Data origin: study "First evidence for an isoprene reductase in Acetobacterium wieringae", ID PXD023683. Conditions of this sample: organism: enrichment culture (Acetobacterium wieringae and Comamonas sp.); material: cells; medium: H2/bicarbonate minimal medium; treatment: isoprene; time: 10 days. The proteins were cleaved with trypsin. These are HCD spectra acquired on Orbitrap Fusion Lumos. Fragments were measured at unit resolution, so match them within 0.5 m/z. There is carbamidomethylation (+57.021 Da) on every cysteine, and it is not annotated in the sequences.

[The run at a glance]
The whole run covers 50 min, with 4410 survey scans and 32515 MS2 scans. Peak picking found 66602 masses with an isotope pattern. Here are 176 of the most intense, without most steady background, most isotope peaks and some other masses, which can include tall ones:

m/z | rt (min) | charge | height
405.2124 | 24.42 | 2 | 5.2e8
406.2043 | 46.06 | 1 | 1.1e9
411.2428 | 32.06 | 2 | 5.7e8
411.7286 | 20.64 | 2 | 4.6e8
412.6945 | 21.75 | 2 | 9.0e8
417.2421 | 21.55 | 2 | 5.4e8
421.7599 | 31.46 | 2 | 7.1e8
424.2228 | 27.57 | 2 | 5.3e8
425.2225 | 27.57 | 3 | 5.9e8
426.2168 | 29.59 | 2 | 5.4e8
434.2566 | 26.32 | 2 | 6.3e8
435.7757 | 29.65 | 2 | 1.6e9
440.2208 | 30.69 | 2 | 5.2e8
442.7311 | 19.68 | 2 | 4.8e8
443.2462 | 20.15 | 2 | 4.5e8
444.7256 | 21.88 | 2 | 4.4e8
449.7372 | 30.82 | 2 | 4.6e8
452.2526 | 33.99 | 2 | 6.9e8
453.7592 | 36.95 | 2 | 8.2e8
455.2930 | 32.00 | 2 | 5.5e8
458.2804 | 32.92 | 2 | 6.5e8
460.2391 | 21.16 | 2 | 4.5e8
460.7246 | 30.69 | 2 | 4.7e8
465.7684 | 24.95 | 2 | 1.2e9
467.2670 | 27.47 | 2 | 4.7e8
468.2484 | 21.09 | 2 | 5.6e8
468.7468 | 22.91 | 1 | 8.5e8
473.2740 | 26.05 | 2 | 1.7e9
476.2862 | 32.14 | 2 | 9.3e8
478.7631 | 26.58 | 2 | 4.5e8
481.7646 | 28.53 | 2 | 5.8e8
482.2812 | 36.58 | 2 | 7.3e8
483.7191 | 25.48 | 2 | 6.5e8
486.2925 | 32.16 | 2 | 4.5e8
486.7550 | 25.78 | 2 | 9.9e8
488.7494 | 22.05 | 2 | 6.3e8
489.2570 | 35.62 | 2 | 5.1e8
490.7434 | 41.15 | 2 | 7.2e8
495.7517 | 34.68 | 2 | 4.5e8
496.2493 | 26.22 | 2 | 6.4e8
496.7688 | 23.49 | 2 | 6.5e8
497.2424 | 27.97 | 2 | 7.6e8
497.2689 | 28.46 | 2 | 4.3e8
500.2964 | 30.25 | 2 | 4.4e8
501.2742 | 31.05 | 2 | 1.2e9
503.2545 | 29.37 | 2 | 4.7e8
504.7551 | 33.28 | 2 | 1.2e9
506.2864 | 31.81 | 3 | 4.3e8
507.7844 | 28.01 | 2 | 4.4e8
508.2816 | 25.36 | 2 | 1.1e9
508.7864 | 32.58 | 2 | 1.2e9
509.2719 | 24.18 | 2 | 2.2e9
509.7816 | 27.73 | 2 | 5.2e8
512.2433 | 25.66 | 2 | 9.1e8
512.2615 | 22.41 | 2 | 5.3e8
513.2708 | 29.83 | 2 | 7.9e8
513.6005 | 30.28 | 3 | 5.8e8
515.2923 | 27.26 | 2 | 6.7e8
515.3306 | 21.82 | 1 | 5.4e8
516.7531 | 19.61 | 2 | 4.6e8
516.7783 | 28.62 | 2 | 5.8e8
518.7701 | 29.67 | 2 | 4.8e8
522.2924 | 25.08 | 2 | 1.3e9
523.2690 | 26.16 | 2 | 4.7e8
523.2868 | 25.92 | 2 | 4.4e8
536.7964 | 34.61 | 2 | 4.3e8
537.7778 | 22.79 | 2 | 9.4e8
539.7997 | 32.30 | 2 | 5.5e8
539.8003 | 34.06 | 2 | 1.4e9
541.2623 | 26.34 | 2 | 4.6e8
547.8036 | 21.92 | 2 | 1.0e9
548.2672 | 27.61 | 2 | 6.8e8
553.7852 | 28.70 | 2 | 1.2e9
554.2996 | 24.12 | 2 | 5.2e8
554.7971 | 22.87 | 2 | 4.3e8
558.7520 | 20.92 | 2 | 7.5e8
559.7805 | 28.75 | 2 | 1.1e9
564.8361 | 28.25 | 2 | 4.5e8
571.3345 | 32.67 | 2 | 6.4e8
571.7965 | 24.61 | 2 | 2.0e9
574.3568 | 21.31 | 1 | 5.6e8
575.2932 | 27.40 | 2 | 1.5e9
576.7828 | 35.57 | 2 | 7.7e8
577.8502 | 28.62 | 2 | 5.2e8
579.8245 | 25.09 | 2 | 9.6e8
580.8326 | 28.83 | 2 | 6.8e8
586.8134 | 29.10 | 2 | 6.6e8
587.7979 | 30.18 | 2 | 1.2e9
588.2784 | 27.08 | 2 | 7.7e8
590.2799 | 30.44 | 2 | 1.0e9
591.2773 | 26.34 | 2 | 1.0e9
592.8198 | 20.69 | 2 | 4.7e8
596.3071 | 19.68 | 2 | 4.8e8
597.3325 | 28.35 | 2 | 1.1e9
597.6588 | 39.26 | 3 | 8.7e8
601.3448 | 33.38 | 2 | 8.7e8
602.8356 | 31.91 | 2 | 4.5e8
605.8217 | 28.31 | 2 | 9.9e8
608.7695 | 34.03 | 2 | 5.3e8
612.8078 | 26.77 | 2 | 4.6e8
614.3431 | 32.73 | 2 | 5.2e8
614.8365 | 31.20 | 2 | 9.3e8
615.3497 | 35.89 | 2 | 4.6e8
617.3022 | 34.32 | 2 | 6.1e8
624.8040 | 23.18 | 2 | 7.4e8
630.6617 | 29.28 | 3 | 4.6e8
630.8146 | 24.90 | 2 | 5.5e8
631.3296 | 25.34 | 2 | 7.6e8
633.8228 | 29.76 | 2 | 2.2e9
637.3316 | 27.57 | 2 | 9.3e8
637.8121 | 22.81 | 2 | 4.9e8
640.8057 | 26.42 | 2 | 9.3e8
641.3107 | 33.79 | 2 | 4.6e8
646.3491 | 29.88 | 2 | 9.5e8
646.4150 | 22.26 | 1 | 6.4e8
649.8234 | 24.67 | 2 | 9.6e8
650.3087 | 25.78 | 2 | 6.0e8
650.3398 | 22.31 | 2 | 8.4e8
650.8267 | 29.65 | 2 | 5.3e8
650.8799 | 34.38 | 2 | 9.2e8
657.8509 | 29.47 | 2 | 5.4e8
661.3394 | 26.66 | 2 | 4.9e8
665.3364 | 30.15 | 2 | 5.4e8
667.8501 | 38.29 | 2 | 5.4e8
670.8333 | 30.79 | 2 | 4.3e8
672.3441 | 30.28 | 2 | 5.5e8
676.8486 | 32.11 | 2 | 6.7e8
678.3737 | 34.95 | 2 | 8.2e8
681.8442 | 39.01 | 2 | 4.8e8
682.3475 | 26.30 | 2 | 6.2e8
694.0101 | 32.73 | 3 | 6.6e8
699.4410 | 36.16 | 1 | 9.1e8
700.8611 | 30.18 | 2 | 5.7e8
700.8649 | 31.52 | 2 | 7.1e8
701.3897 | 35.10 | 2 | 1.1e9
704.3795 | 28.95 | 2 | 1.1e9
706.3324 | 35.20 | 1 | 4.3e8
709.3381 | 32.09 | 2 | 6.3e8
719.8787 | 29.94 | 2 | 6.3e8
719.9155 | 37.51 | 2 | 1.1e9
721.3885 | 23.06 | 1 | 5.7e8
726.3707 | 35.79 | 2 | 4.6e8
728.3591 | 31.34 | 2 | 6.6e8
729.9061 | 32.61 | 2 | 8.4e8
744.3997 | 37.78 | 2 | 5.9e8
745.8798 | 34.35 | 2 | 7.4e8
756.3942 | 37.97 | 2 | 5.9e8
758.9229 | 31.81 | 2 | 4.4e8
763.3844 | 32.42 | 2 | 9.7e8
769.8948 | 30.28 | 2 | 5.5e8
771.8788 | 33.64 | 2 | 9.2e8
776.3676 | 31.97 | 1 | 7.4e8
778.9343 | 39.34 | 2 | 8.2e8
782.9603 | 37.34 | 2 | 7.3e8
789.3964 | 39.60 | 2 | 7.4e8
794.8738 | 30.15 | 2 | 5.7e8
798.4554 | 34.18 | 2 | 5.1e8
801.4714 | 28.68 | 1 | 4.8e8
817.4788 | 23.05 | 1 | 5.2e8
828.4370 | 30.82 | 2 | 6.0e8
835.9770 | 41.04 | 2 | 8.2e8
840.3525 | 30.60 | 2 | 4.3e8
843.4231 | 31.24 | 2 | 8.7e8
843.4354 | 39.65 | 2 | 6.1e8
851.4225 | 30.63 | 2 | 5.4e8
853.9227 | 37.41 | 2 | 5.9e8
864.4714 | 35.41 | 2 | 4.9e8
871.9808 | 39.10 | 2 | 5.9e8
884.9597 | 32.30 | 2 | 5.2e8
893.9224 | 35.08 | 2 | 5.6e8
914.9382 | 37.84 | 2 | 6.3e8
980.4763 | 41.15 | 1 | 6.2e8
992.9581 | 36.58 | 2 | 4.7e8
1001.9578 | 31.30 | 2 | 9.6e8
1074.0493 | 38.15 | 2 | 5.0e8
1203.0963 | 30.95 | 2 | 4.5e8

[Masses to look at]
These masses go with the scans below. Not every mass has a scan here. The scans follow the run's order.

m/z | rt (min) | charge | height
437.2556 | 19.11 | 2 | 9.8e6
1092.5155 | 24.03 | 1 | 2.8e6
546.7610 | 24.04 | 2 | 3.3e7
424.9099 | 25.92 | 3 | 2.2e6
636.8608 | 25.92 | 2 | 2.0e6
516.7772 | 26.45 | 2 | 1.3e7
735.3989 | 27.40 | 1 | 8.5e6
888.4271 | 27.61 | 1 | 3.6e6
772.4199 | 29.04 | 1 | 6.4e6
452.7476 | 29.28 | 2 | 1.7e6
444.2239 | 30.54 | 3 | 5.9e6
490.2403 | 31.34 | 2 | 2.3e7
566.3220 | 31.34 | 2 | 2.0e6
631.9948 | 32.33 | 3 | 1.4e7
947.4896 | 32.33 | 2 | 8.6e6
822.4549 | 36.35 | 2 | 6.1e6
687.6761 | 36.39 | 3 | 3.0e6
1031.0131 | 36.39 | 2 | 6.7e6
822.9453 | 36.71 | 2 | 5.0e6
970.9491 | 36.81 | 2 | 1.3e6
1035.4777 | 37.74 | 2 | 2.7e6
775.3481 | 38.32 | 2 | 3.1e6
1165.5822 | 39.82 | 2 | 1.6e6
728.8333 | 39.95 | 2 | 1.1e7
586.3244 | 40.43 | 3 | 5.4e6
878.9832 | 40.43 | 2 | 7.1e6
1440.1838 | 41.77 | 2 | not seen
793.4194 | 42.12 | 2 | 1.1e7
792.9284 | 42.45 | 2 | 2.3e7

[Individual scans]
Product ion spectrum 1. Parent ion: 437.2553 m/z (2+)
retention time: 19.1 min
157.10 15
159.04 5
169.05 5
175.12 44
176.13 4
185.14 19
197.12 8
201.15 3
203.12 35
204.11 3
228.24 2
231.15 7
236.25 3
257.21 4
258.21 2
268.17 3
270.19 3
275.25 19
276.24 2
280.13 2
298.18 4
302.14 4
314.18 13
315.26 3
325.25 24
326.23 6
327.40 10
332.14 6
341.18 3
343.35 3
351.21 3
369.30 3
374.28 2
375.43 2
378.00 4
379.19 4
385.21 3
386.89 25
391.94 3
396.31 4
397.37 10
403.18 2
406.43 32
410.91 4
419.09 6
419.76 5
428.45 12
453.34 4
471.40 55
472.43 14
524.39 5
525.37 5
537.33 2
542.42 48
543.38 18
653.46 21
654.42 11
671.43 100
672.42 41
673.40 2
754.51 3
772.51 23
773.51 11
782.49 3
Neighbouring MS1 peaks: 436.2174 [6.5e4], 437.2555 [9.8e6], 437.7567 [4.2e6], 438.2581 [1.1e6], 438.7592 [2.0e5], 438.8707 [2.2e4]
Ranking: {"TTEAPVKK": "99%"}
What each peak is: {"y_2": 275.25, "y_3": 374.28, "y_4": 471.40, "y_4²⁺": 236.25, "y_5": 542.42, "y_6": 671.43, "y_7": 772.51, "y_7²⁺": 386.89, "b_2": 203.12, "b_3": 332.14, "b_4": 403.18, "y_2-H2O": 257.21, "y_4-H2O": 453.34, "y_5-H2O": 524.39, "y_6-H2O": 653.46, "y_6-H2O²⁺": 327.40, "y_7-H2O": 754.51, "b_2-H2O": 185.14, "b_3-H2O": 314.18, "b_4-H2O": 385.21, "a_2": 175.12, "prec-H2O²⁺": 428.45, "y_4+i": 472.43, "y_5+i": 543.38, "y_6+i": 672.42, "y_7+i": 773.51}

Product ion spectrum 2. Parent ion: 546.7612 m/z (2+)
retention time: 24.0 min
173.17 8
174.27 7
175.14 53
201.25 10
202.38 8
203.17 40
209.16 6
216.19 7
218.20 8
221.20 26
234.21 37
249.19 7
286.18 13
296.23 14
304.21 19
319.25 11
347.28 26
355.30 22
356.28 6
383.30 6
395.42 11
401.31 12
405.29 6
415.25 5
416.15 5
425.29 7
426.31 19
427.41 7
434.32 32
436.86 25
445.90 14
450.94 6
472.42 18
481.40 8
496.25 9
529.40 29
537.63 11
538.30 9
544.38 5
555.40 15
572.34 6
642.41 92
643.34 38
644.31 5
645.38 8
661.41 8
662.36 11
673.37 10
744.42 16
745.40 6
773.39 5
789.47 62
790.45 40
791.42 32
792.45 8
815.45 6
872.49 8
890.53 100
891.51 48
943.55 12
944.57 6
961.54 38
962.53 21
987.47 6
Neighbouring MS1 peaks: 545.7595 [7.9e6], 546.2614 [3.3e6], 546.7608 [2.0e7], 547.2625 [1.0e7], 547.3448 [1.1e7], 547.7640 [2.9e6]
Ranking: {"MATFSEAHAK": "99%"}
What each peak is: {"y_2": 218.20, "y_3": 355.30, "y_4": 426.31, "y_5": 555.40, "y_6": 642.41, "y_7": 789.47, "y_7²⁺": 395.42, "y_8": 890.53, "y_8²⁺": 445.90, "y_9": 961.54, "y_9²⁺": 481.40, "b_2": 203.17, "b_3": 304.21, "y_2-NH3": 201.25, "y_8-H2O": 872.49, "y_8-H2O²⁺": 436.86, "y_9-H2O": 943.55, "y_9-H2O²⁺": 472.42, "b_3-H2O": 286.18, "a_2": 175.14, "y_3+i": 356.28, "y_4+i": 427.41, "y_6+i": 643.34, "y_7+i": 790.45, "y_8+i": 891.51, "y_9+i": 962.53}

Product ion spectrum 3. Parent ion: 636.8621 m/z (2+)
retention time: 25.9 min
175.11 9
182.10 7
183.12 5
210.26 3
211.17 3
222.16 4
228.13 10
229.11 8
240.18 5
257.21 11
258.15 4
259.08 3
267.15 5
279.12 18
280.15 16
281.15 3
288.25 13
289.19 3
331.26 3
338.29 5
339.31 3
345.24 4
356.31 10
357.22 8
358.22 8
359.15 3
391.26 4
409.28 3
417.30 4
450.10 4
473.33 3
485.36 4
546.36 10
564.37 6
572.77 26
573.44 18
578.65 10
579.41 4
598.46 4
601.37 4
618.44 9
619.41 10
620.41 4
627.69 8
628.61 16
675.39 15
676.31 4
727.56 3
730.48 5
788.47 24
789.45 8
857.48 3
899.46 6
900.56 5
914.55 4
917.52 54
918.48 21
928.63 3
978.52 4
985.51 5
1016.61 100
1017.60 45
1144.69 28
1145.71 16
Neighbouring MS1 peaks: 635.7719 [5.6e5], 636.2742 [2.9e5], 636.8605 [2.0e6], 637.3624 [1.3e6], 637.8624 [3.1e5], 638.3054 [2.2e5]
Ranking: {"KKVELEEELR": "99%"}
What each peak is: {"y_1": 175.11, "y_2": 288.25, "y_3": 417.30, "y_4": 546.36, "y_5": 675.39, "y_6": 788.47, "y_7": 917.52, "y_8": 1016.61, "y_9": 1144.69, "y_9²⁺": 572.77, "b_2": 257.21, "b_3": 356.31, "b_4": 485.36, "b_5": 598.46, "b_6": 727.56, "b_8": 985.51, "y_7-H2O": 899.46, "b_2-NH3": 240.18, "y_5+i": 676.31, "y_6+i": 789.45, "y_7+i": 918.48, "y_8+i": 1017.60, "y_9+i": 1145.71}

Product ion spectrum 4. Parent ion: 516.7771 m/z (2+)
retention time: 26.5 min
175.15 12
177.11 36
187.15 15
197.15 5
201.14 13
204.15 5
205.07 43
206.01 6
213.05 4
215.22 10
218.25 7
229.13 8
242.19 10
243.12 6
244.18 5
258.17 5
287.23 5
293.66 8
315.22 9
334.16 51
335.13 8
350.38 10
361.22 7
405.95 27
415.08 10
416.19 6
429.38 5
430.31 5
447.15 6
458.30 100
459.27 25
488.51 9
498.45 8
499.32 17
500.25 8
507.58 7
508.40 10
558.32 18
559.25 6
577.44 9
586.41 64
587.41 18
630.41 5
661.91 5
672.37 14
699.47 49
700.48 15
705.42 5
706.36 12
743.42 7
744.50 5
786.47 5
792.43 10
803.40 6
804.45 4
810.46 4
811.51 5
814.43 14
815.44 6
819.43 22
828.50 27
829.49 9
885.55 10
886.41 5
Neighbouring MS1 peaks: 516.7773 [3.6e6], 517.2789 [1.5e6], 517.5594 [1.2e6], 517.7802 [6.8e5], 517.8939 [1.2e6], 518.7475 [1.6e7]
Ranking: {"GFEIKPGER": "99%"}
What each peak is: {"y_1": 175.15, "y_3": 361.22, "y_4": 458.30, "y_5": 586.41, "y_5²⁺": 293.66, "y_6": 699.47, "y_6²⁺": 350.38, "y_7": 828.50, "y_8²⁺": 488.51, "b_2": 205.07, "b_3": 334.16, "b_4": 447.15, "b_6": 672.37, "y_2-NH3": 287.23, "y_7-H2O": 810.46, "y_7-NH3": 811.51, "y_7-H2O²⁺": 405.95, "b_2-H2O": 187.15, "b_4-H2O": 429.38, "b_5-NH3": 558.32, "a_2": 177.11, "y_4+i": 459.27, "b_5-NH3+i": 559.25, "y_5+i": 587.41, "y_6+i": 700.48, "y_7+i": 829.49}

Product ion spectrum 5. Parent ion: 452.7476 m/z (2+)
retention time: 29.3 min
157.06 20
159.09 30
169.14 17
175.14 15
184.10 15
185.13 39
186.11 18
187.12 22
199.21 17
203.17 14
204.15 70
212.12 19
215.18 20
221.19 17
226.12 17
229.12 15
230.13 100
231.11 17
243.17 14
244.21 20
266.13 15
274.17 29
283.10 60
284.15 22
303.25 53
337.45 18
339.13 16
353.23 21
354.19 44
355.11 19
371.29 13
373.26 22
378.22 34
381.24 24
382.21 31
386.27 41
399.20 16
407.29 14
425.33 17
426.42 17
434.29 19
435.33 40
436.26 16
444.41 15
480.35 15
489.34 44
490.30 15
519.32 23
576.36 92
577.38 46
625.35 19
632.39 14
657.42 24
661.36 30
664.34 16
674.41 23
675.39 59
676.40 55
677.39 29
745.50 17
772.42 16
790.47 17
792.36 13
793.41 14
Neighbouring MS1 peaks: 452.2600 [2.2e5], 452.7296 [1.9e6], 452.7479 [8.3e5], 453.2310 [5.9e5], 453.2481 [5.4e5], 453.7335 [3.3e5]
Ranking: no peptide assigned

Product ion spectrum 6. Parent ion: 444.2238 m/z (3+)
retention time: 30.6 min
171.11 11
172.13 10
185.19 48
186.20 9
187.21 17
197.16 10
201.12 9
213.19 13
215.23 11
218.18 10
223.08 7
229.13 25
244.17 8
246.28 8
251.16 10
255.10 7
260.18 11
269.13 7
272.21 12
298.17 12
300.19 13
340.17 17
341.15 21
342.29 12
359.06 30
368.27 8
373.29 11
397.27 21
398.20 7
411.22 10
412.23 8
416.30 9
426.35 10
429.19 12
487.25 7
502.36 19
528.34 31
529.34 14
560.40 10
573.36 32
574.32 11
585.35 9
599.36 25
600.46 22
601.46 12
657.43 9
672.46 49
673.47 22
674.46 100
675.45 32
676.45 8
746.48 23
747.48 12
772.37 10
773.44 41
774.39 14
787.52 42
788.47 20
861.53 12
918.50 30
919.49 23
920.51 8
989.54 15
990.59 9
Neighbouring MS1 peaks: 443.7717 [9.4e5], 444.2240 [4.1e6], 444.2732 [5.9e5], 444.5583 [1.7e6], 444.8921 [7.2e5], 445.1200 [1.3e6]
Ranking: {"LGGNAGDFAMHIK": "98%"}
What each peak is: {"y_2": 260.18, "y_3": 397.27, "y_4": 528.34, "y_5": 599.36, "y_5²⁺": 300.19, "y_6": 746.48, "y_7": 861.53, "y_8": 918.50, "y_9": 989.54, "b_2": 171.11, "b_7": 585.35, "y_3+i": 398.20, "y_4+i": 529.34, "y_6+i": 747.48, "y_9+i": 990.59}

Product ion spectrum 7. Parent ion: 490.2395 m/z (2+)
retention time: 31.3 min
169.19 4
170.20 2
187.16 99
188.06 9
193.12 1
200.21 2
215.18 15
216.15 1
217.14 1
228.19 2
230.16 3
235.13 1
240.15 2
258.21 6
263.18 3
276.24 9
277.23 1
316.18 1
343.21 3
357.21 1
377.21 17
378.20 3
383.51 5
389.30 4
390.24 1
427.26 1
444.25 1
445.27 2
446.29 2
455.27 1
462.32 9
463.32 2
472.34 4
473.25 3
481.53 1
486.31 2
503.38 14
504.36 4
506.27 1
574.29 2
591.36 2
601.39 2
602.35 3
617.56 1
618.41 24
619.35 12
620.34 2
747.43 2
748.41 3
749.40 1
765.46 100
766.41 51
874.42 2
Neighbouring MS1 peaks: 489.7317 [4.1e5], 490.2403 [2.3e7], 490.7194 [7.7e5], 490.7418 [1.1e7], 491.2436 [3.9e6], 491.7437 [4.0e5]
Ranking: {"DVFDNIEK": "99%"}
What each peak is: {"y_2": 276.24, "y_3": 389.30, "y_4": 503.38, "y_5": 618.41, "y_6": 765.46, "y_6²⁺": 383.51, "b_2": 215.18, "b_5": 591.36, "y_2-H2O": 258.21, "y_5-NH3": 601.39, "y_6-H2O": 747.43, "y_6-NH3": 748.41, "a_2": 187.16, "y_3+i": 390.24, "y_4+i": 504.36, "y_5+i": 619.35, "y_6-NH3+i": 749.40, "y_6+i": 766.41}

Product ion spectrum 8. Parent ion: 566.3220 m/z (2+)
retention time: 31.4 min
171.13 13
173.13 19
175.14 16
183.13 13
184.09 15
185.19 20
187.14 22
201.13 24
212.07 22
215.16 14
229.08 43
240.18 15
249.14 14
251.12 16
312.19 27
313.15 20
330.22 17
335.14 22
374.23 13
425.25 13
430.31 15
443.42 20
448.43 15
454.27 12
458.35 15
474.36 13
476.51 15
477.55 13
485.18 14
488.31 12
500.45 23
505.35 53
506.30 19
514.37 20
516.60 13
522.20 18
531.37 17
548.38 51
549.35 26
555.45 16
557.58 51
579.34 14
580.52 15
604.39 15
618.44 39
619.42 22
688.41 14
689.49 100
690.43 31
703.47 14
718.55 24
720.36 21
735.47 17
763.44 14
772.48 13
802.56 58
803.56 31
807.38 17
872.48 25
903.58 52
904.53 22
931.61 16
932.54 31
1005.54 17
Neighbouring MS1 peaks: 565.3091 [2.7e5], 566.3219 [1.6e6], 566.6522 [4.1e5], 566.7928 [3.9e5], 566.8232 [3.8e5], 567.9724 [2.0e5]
Ranking: {"NNTLAIGLSTK": "99%"}
What each peak is: {"y_3": 335.14, "y_4": 448.43, "y_5": 505.35, "y_6": 618.44, "y_7": 689.49, "y_8": 802.56, "y_9": 903.58, "b_2": 229.08, "b_3": 330.22, "b_5": 514.37, "y_4-H2O": 430.31, "y_5-NH3": 488.31, "b_2-NH3": 212.07, "b_3-H2O": 312.19, "b_4-H2O": 425.25, "a_2": 201.13, "b_4 or y_9-H2O²⁺": 443.42, "prec-H2O²⁺": 557.58, "y_5+i": 506.30, "y_7+i": 690.43, "y_8+i": 803.56, "y_9+i": 904.53}

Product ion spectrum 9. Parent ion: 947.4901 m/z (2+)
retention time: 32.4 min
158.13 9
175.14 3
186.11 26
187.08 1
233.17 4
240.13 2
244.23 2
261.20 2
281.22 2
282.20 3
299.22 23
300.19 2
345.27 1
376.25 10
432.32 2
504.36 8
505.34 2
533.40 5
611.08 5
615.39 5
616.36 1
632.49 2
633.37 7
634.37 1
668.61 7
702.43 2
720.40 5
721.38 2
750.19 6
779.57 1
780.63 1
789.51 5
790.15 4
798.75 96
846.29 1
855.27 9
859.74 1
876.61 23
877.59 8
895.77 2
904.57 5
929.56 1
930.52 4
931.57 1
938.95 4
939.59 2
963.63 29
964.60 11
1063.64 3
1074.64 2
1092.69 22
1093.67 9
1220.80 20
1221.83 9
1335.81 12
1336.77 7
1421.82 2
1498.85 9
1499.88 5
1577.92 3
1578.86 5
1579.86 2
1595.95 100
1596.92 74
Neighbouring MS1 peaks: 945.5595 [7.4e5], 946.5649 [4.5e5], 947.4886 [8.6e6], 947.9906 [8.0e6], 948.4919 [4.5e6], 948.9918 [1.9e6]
Ranking: {"NAIPYDKESPFVTSGIR": "99%"}
What each peak is: {"y_1": 175.14, "y_3": 345.27, "y_4": 432.32, "y_5": 533.40, "y_6": 632.49, "y_7": 779.57, "y_8": 876.61, "y_9": 963.63, "y_10": 1092.69, "y_11": 1220.80, "y_11²⁺": 611.08, "y_12": 1335.81, "y_12²⁺": 668.61, "y_13": 1498.85, "y_13²⁺": 750.19, "y_14": 1595.95, "y_14²⁺": 798.75, "y_15²⁺": 855.27, "b_2": 186.11, "b_3": 299.22, "b_8": 931.57, "y_6-NH3": 615.39, "y_10-H2O": 1074.64, "y_14-H2O": 1577.92, "y_14-H2O²⁺": 789.51, "b_3-H2O": 281.22, "b_3-NH3": 282.20, "a_2 or y_1-NH3": 158.13, "y_6-NH3+i": 616.36, "y_8+i": 877.59, "y_9+i": 964.60, "y_10+i": 1093.67, "y_11+i": 1221.83, "y_12+i": 1336.77, "y_13+i": 1499.88, "y_14+i": 1596.92}

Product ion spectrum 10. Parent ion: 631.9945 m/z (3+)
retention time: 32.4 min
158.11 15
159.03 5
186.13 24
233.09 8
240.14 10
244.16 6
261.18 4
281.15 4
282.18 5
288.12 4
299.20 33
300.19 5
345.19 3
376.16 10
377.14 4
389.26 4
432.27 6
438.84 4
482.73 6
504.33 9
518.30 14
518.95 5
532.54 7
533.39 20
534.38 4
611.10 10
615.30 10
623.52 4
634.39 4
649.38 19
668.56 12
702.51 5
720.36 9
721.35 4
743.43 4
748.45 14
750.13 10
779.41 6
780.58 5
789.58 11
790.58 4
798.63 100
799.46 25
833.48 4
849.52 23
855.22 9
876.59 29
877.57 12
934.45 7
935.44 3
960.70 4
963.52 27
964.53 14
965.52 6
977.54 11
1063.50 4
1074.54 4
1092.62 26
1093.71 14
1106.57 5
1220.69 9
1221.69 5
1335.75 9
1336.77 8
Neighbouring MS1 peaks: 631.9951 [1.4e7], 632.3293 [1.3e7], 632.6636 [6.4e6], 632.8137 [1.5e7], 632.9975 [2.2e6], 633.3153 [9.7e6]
The same neutral mass as scan 9, at another charge and at about the same time. Shared peaks include that scan's y_10, y_11, y_11²⁺, y_12, y_12²⁺, y_13²⁺, y_14²⁺ and y_15²⁺.
Ranking: {"NAIPYDKESPFVTSGIR": "99%"}
What each peak is: {"y_2": 288.12, "y_3": 345.19, "y_4": 432.27, "y_5": 533.39, "y_7": 779.41, "y_8": 876.59, "y_8²⁺": 438.84, "y_9": 963.52, "y_10": 1092.62, "y_11": 1220.69, "y_11²⁺": 611.10, "y_12": 1335.75, "y_12²⁺": 668.56, "y_13²⁺": 750.13, "y_14²⁺": 798.63, "y_15²⁺": 855.22, "b_2": 186.13, "b_3": 299.20, "y_6-NH3": 615.30, "y_14-H2O²⁺": 789.58, "b_3-H2O": 281.15, "b_3-NH3": 282.18, "a_2 or y_1-NH3": 158.11, "y_5+i": 534.38, "y_8+i": 877.57, "y_9+i": 964.53, "y_10+i": 1093.71, "y_11+i": 1221.69, "y_12+i": 1336.77}

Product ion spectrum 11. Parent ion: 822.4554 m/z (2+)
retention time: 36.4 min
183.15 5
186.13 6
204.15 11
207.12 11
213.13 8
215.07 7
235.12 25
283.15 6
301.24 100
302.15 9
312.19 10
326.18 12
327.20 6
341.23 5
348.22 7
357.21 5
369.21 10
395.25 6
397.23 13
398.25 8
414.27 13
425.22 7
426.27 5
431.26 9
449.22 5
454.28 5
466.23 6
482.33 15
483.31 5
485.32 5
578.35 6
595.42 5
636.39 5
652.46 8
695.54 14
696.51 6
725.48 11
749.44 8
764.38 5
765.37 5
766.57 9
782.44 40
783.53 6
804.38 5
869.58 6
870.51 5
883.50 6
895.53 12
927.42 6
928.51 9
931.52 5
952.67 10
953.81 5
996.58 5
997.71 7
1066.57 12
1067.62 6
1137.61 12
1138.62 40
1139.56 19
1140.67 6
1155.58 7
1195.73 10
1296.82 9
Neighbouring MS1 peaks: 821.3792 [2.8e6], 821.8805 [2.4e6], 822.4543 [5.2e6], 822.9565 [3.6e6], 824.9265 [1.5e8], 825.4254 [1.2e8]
Ranking: {"YALTENGISPLAIPGK": "99%"}
What each peak is: {"y_2": 204.15, "y_3": 301.24, "y_4": 414.27, "y_5": 485.32, "y_7": 695.54, "y_8": 782.44, "y_9": 895.53, "y_10": 952.67, "y_11": 1066.57, "y_12": 1195.73, "y_13": 1296.82, "b_2": 235.12, "b_3": 348.22, "b_4": 449.22, "b_5": 578.35, "b_7": 749.44, "y_2-H2O": 186.13, "y_3-H2O": 283.15, "y_4-NH3": 397.23, "y_8-H2O": 764.38, "y_8-NH3": 765.37, "b_4-H2O": 431.26, "b_9-H2O": 931.52, "a_2": 207.12, "y_7+i": 696.51, "y_8+i": 783.53, "y_10+i": 953.81, "y_11+i": 1067.62}

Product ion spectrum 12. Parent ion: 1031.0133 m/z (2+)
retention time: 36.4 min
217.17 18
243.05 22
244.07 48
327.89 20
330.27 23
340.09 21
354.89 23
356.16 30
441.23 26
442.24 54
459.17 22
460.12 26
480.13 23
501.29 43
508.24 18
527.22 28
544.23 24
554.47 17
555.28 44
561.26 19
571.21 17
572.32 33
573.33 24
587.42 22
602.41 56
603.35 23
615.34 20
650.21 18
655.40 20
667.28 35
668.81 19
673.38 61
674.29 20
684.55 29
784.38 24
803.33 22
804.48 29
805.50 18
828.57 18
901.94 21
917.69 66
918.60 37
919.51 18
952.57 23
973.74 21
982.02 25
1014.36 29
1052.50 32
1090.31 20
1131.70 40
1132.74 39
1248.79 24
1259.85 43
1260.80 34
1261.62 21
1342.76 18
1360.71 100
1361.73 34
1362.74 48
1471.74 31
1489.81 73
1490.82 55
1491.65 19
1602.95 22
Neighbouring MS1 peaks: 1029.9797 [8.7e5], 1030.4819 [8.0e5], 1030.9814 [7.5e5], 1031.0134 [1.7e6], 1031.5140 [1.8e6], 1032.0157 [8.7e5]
Ranking: {"TDAGNLETQTIIMATGAEPK": "99%"}
What each peak is: {"y_2": 244.07, "y_5": 501.29, "y_6": 602.41, "y_7": 673.38, "y_8": 804.48, "y_9": 917.69, "y_11": 1131.70, "y_12": 1259.85, "y_13": 1360.71, "y_14": 1489.81, "y_15": 1602.95, "b_2": 217.17, "b_5": 459.17, "b_6": 572.32, "y_3-NH3": 356.16, "y_7-H2O": 655.40, "y_13-H2O": 1342.76, "b_5-H2O": 441.23, "b_5-NH3": 442.24, "b_6-NH3": 555.28, "b_8-H2O": 784.38, "a_6": 544.23, "y_6+i": 603.35, "y_7+i": 674.29, "y_8+i": 805.50, "y_9+i": 918.60, "y_12+i": 1260.80, "y_13+i": 1361.73, "y_14+i": 1490.82}

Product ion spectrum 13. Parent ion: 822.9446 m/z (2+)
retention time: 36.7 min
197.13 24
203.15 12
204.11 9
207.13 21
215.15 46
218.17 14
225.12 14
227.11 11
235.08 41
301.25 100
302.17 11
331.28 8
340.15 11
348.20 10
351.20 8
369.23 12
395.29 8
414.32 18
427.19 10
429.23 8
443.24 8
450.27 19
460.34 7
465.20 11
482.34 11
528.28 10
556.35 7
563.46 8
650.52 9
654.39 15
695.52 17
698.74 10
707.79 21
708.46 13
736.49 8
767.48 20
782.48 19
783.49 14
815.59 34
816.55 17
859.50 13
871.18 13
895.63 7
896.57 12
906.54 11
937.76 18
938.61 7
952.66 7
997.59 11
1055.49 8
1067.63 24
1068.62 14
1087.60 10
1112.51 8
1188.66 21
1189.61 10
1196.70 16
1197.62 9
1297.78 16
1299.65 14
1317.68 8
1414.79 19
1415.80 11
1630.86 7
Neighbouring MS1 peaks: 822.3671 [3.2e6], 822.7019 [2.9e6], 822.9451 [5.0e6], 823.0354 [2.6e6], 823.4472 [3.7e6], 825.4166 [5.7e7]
Relative to scan 11, this peptide measures about 0.98 Da heavier. Shared peaks include that scan's b_2, b_3, y_3, y_4, y_7, y_8, y_9 and y_10.
Ranking: {"YALTEN[Deamidated]GISPLAIPGK": "98%"}
What each peak is: {"y_3": 301.25, "y_4": 414.32, "y_7": 695.52, "y_8": 782.48, "y_9": 895.63, "y_10": 952.66, "y_11": 1067.63, "y_12": 1196.70, "y_13": 1297.78, "b_2": 235.08, "b_3": 348.20, "b_2-NH3": 218.17, "b_3-NH3": 331.28, "a_2": 207.13, "y_11+i": 1068.62, "y_12+i": 1197.62}

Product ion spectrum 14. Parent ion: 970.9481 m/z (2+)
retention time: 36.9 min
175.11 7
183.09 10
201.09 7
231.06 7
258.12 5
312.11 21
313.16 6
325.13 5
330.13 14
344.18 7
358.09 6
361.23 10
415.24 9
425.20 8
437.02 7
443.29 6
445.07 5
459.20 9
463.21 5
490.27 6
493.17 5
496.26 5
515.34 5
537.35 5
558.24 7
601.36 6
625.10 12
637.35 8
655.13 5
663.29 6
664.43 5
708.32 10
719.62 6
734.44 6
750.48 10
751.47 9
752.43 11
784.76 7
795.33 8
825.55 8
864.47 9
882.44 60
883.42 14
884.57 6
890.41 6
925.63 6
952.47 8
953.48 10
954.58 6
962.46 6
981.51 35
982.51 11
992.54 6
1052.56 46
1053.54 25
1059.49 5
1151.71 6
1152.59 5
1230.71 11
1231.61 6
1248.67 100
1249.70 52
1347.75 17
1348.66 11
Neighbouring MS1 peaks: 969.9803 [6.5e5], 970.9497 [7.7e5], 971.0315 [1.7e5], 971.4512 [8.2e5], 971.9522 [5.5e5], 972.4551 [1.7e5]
Ranking: not identified

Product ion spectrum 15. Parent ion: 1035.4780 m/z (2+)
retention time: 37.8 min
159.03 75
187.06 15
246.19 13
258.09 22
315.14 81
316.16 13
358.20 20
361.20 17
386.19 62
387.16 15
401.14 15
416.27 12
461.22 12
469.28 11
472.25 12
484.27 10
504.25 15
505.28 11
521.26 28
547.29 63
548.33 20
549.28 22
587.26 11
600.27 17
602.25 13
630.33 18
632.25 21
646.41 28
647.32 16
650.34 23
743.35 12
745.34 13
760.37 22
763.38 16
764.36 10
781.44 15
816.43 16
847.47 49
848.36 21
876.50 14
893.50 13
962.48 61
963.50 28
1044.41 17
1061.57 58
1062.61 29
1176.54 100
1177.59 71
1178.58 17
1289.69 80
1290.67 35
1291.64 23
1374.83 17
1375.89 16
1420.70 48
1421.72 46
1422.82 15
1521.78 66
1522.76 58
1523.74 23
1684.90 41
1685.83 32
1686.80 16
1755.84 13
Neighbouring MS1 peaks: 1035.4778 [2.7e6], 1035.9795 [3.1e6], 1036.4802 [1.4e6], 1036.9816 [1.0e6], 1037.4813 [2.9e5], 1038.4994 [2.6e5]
Ranking: {"GAWAYTMIDVDSNVGEDVK": "99%"}
What each peak is: {"y_2": 246.19, "y_3": 361.20, "y_5": 547.29, "y_6": 646.41, "y_7": 760.37, "y_8": 847.47, "y_9": 962.48, "y_10": 1061.57, "y_11": 1176.54, "y_12": 1289.69, "y_13": 1420.70, "y_14": 1521.78, "y_15": 1684.90, "y_16": 1755.84, "b_3": 315.14, "b_4": 386.19, "b_5": 549.28, "b_6": 650.34, "b_7": 781.44, "b_14": 1523.74, "y_4-H2O": 472.25, "y_7-NH3": 743.35, "b_6-H2O": 632.25, "b_7-H2O": 763.38, "b_8-H2O": 876.50, "a_4": 358.20, "a_5": 521.26, "imm W": 159.03, "b_4+i": 387.16, "y_5+i": 548.33, "b_7-H2O+i": 764.36, "y_8+i": 848.36, "y_9+i": 963.50, "y_10+i": 1062.61, "y_11+i": 1177.59, "y_12+i": 1290.67, "y_13+i": 1421.72, "y_14+i": 1522.76, "y_15+i": 1685.83}

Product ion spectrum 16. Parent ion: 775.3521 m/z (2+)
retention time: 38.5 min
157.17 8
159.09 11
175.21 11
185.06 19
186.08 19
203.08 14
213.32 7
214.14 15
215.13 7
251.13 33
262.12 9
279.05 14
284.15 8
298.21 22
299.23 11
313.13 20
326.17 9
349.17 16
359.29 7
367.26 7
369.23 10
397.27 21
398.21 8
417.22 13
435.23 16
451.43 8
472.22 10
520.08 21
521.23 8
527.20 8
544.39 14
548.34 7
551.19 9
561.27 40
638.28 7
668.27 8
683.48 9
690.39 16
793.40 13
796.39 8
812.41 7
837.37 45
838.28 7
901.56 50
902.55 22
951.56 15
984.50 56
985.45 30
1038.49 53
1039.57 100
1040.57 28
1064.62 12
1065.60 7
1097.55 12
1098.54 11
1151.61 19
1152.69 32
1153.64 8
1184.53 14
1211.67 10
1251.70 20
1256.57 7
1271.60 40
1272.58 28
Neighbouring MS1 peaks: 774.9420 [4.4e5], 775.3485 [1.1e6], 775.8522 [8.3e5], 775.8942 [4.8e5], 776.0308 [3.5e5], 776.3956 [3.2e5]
Ranking: {"FMSSIFFEPDSSR": "99%"}
What each peak is: {"y_1": 175.21, "y_2": 262.12, "y_3": 349.17, "y_5": 561.27, "y_6": 690.39, "y_7": 837.37, "y_8": 984.50, "y_9": 1097.55, "y_10": 1184.53, "y_11": 1271.60, "b_2": 279.05, "y_1-H2O": 157.17, "b_4-H2O": 435.23, "b_5-H2O": 548.34, "a_2": 251.13, "y_7+i": 838.28, "y_8+i": 985.45, "y_9+i": 1098.54, "y_11+i": 1272.58}

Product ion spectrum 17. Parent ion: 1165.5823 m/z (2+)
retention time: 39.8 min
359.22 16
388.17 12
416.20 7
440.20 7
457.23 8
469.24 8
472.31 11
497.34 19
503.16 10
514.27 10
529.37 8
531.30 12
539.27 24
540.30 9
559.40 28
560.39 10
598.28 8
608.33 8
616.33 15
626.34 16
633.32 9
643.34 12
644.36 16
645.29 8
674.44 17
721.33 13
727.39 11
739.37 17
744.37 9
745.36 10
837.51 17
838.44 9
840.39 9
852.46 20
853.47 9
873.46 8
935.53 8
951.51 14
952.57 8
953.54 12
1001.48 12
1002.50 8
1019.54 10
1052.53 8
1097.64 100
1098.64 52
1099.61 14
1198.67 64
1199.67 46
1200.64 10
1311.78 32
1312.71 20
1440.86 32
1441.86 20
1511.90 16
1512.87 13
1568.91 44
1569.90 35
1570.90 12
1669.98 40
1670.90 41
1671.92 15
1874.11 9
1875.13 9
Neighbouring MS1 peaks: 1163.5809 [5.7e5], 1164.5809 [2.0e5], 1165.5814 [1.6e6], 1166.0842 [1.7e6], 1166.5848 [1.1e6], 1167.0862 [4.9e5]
Ranking: {"LDGGNGFTGAEITPYYDSLLVK": "99%"}
What each peak is: {"y_3": 359.22, "y_4": 472.31, "y_5": 559.40, "y_6": 674.44, "y_7": 837.51, "y_9": 1097.64, "y_10": 1198.67, "y_11": 1311.78, "y_12": 1440.86, "y_13": 1511.90, "y_14": 1568.91, "y_15": 1669.98, "y_17": 1874.11, "b_5": 457.23, "b_6": 514.27, "b_11": 1019.54, "b_5-NH3": 440.20, "b_6-NH3": 497.34, "b_7-H2O": 643.34, "b_7-NH3": 644.36, "b_8-H2O": 744.37, "b_8-NH3": 745.36, "b_10-NH3": 873.46, "b_11-H2O": 1001.48, "a_7": 633.32, "y_5+i": 560.39, "b_7-NH3+i": 645.29, "y_7+i": 838.44, "y_9+i": 1098.64, "y_10+i": 1199.67, "y_12+i": 1441.86, "y_13+i": 1512.87, "y_14+i": 1569.90, "y_15+i": 1670.90, "y_17+i": 1875.13}

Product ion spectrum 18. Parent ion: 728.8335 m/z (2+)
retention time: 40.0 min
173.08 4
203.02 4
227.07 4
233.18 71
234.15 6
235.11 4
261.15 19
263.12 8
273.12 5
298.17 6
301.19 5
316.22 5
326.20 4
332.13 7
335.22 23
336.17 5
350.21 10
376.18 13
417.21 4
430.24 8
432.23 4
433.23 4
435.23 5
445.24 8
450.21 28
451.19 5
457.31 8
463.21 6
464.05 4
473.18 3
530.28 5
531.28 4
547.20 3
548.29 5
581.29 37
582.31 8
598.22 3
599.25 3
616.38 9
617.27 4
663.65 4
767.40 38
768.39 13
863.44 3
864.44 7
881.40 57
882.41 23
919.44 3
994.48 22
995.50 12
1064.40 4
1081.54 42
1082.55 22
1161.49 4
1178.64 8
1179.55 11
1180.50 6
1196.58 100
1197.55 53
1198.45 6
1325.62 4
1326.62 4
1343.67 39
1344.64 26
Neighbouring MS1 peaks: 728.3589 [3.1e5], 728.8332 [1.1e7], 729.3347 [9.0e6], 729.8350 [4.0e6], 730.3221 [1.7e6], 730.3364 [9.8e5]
Ranking: {"IFDSLNWMDGMK": "99%"}
What each peak is: {"y_3": 335.22, "y_4": 450.21, "y_5": 581.29, "y_6": 767.40, "y_7": 881.40, "y_8": 994.48, "y_9": 1081.54, "y_10": 1196.58, "y_11": 1343.67, "b_3": 376.18, "b_4": 463.21, "b_10": 1179.55, "y_7-H2O": 863.44, "y_7-NH3": 864.44, "y_9-NH3": 1064.40, "y_11-H2O": 1325.62, "b_4-H2O": 445.24, "b_10-H2O": 1161.49, "a_2": 233.18, "a_4": 435.23, "a_5": 548.29, "b_2 or y_2-NH3": 261.15, "y_4+i": 451.19, "y_5+i": 582.31, "y_6+i": 768.39, "y_7+i": 882.41, "y_8+i": 995.50, "y_9+i": 1082.55, "b_10+i": 1180.50, "y_10+i": 1197.55, "y_11+i": 1344.64}

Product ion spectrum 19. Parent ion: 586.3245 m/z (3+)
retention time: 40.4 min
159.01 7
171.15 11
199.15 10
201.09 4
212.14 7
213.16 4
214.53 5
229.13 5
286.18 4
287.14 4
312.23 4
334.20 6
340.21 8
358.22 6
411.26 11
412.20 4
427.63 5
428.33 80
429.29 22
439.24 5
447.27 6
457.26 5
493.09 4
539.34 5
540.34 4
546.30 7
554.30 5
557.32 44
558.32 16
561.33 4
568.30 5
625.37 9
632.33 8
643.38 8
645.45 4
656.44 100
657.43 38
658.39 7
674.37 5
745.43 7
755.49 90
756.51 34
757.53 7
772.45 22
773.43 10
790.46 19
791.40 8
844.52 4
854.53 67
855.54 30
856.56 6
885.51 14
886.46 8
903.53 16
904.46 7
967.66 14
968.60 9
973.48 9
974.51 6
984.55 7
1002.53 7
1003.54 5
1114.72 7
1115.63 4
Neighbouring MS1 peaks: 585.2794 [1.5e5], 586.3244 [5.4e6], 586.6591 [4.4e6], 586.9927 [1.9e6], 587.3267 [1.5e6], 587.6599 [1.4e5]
Ranking: {"GTAGAVDAFIVVVEPGVR": "99%"}
What each peak is: {"y_4": 428.33, "y_5": 557.32, "y_6": 656.44, "y_7": 755.49, "y_8": 854.53, "y_9": 967.66, "y_10": 1114.72, "b_4": 287.14, "b_5": 358.22, "b_6": 457.26, "b_8": 643.38, "b_9": 790.46, "b_10": 903.53, "b_11": 1002.53, "y_4-NH3": 411.26, "y_5-H2O": 539.34, "b_3-H2O": 212.14, "b_5-H2O": 340.21, "b_6-H2O": 439.24, "b_7-H2O": 554.30, "b_8-H2O": 625.37, "b_9-H2O": 772.45, "b_10-H2O": 885.51, "b_11-H2O": 984.55, "y_4-NH3+i": 412.20, "y_4+i": 429.29, "y_5+i": 558.32, "y_6+i": 657.43, "y_7+i": 756.51, "b_9-H2O+i": 773.43, "b_9+i": 791.40, "y_8+i": 855.54, "b_10-H2O+i": 886.46, "b_10+i": 904.46, "y_9+i": 968.60, "b_11+i": 1003.54, "y_10+i": 1115.63}

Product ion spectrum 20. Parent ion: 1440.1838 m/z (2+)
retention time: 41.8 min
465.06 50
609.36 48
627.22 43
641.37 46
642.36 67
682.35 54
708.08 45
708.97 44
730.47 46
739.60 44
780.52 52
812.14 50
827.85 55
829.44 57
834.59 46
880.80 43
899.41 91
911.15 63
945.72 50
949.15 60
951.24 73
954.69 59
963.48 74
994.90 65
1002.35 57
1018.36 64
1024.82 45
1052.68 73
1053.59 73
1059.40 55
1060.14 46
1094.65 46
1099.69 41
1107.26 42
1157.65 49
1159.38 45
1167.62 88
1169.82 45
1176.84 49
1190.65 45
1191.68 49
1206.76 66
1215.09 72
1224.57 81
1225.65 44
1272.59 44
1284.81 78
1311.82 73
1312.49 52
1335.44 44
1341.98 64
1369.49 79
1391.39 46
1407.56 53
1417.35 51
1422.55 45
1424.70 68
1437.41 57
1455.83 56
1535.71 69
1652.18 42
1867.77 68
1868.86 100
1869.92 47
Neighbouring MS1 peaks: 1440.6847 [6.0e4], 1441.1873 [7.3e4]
Ranking: {"EDPNTSLAALSENILSGDAGSGAFTDAAGK": "90%"}
What each peak is: {"y_8": 780.52, "y_12": 1052.68, "y_13": 1167.62, "y_14": 1224.57, "y_15": 1311.82, "y_16": 1424.70, "y_20": 1867.77, "b_9": 899.41, "b_11": 1099.69, "b_14": 1455.83, "b_6-NH3": 627.22, "y_14+i": 1225.65}

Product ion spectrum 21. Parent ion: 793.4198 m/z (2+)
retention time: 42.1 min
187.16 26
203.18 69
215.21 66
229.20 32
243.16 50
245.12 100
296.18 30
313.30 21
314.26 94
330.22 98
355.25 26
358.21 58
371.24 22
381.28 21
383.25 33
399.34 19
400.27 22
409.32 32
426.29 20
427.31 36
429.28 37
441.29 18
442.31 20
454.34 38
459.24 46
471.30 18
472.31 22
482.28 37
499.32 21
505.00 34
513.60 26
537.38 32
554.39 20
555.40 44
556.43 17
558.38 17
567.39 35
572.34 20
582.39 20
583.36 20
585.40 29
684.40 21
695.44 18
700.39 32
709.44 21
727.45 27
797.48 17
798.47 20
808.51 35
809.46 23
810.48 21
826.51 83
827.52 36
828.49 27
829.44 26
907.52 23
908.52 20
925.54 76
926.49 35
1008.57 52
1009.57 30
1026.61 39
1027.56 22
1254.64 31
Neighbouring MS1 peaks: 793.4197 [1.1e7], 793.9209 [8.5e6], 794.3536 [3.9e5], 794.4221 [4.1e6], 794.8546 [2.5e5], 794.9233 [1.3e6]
Ranking: {"ELALQN[Deamidated]GVVTLDELA": "95%"}
What each peak is: {"y_2": 203.18, "b_2": 243.16, "b_3": 314.26, "b_4": 427.31, "b_5": 555.40, "b_7": 727.45, "b_8": 826.51, "b_9": 925.54, "b_10": 1026.61, "b_12": 1254.64, "b_3-H2O": 296.18, "b_4-H2O": 409.32, "b_5-H2O": 537.38, "b_7-H2O": 709.44, "b_8-H2O": 808.51, "b_9-H2O": 907.52, "b_10-H2O": 1008.57, "a_2": 215.21, "a_4": 399.34, "a_8": 798.47, "b_5+i": 556.43, "b_8+i": 827.52, "b_9+i": 926.49, "b_10+i": 1027.56}

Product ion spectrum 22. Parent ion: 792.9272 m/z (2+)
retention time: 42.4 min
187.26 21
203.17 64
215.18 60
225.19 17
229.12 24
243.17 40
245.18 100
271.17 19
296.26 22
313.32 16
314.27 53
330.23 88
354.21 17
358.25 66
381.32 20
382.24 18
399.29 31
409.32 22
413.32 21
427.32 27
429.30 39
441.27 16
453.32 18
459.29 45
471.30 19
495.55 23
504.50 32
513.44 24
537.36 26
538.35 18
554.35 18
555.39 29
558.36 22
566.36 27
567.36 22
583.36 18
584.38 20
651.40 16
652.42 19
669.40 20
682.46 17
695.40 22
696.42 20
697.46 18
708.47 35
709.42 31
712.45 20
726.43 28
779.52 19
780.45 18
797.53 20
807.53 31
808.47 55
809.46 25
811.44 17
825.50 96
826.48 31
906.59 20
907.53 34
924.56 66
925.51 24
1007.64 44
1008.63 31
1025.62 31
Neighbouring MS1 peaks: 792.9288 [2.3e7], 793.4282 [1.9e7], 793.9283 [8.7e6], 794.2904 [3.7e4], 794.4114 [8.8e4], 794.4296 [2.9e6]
Relative to scan 21, this peptide measures about 0.99 Da lighter. Shared peaks include that scan's b_2, b_3, b_4, b_5 and y_2.
Ranking: {"ELALQNGVVTLDELA": "99%"}
What each peak is: {"y_2": 203.17, "b_2": 243.17, "b_3": 314.27, "b_4": 427.32, "b_5": 555.39, "b_6": 669.40, "b_7": 726.43, "b_8": 825.50, "b_9": 924.56, "b_10": 1025.62, "b_2-H2O": 225.19, "b_3-H2O": 296.26, "b_4-H2O": 409.32, "b_5-H2O": 537.36, "b_6-H2O": 651.40, "b_6-NH3": 652.42, "b_8-H2O": 807.53, "b_8-NH3": 808.47, "b_9-H2O": 906.59, "b_10-H2O": 1007.64, "a_2": 215.18, "a_4": 399.29, "a_8": 797.53, "b_8-NH3+i": 809.46, "b_8+i": 826.48, "b_9+i": 925.51, "b_10-H2O+i": 1008.63}

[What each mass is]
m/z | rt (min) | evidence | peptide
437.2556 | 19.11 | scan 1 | TTEAPVKK
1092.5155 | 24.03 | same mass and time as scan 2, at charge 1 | MATFSEAHAK
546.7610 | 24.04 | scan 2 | MATFSEAHAK
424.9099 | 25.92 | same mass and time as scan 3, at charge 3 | KKVELEEELR
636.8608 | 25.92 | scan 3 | KKVELEEELR
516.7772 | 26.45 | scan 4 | GFEIKPGER
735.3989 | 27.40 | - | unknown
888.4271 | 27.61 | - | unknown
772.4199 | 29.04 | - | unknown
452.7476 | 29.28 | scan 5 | unknown
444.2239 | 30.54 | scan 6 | LGGNAGDFAMHIK
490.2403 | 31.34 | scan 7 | DVFDNIEK
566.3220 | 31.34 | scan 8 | NNTLAIGLSTK
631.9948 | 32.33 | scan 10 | NAIPYDKESPFVTSGIR
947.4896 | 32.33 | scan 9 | NAIPYDKESPFVTSGIR
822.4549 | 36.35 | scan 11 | YALTENGISPLAIPGK
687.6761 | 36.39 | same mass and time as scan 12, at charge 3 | TDAGNLETQTIIMATGAEPK
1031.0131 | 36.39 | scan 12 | TDAGNLETQTIIMATGAEPK
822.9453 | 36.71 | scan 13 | YALTEN[Deamidated]GISPLAIPGK
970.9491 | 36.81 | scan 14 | unknown
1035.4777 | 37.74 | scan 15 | GAWAYTMIDVDSNVGEDVK
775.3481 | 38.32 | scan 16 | FMSSIFFEPDSSR
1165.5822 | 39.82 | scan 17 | LDGGNGFTGAEITPYYDSLLVK
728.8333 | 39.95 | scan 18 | IFDSLNWMDGMK
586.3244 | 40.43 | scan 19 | GTAGAVDAFIVVVEPGVR
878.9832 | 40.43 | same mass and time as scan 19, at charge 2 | GTAGAVDAFIVVVEPGVR
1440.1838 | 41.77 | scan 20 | EDPNTSLAALSENILSGDAGSGAFTDAAGK
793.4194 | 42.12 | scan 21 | ELALQN[Deamidated]GVVTLDELA
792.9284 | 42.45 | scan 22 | ELALQNGVVTLDELA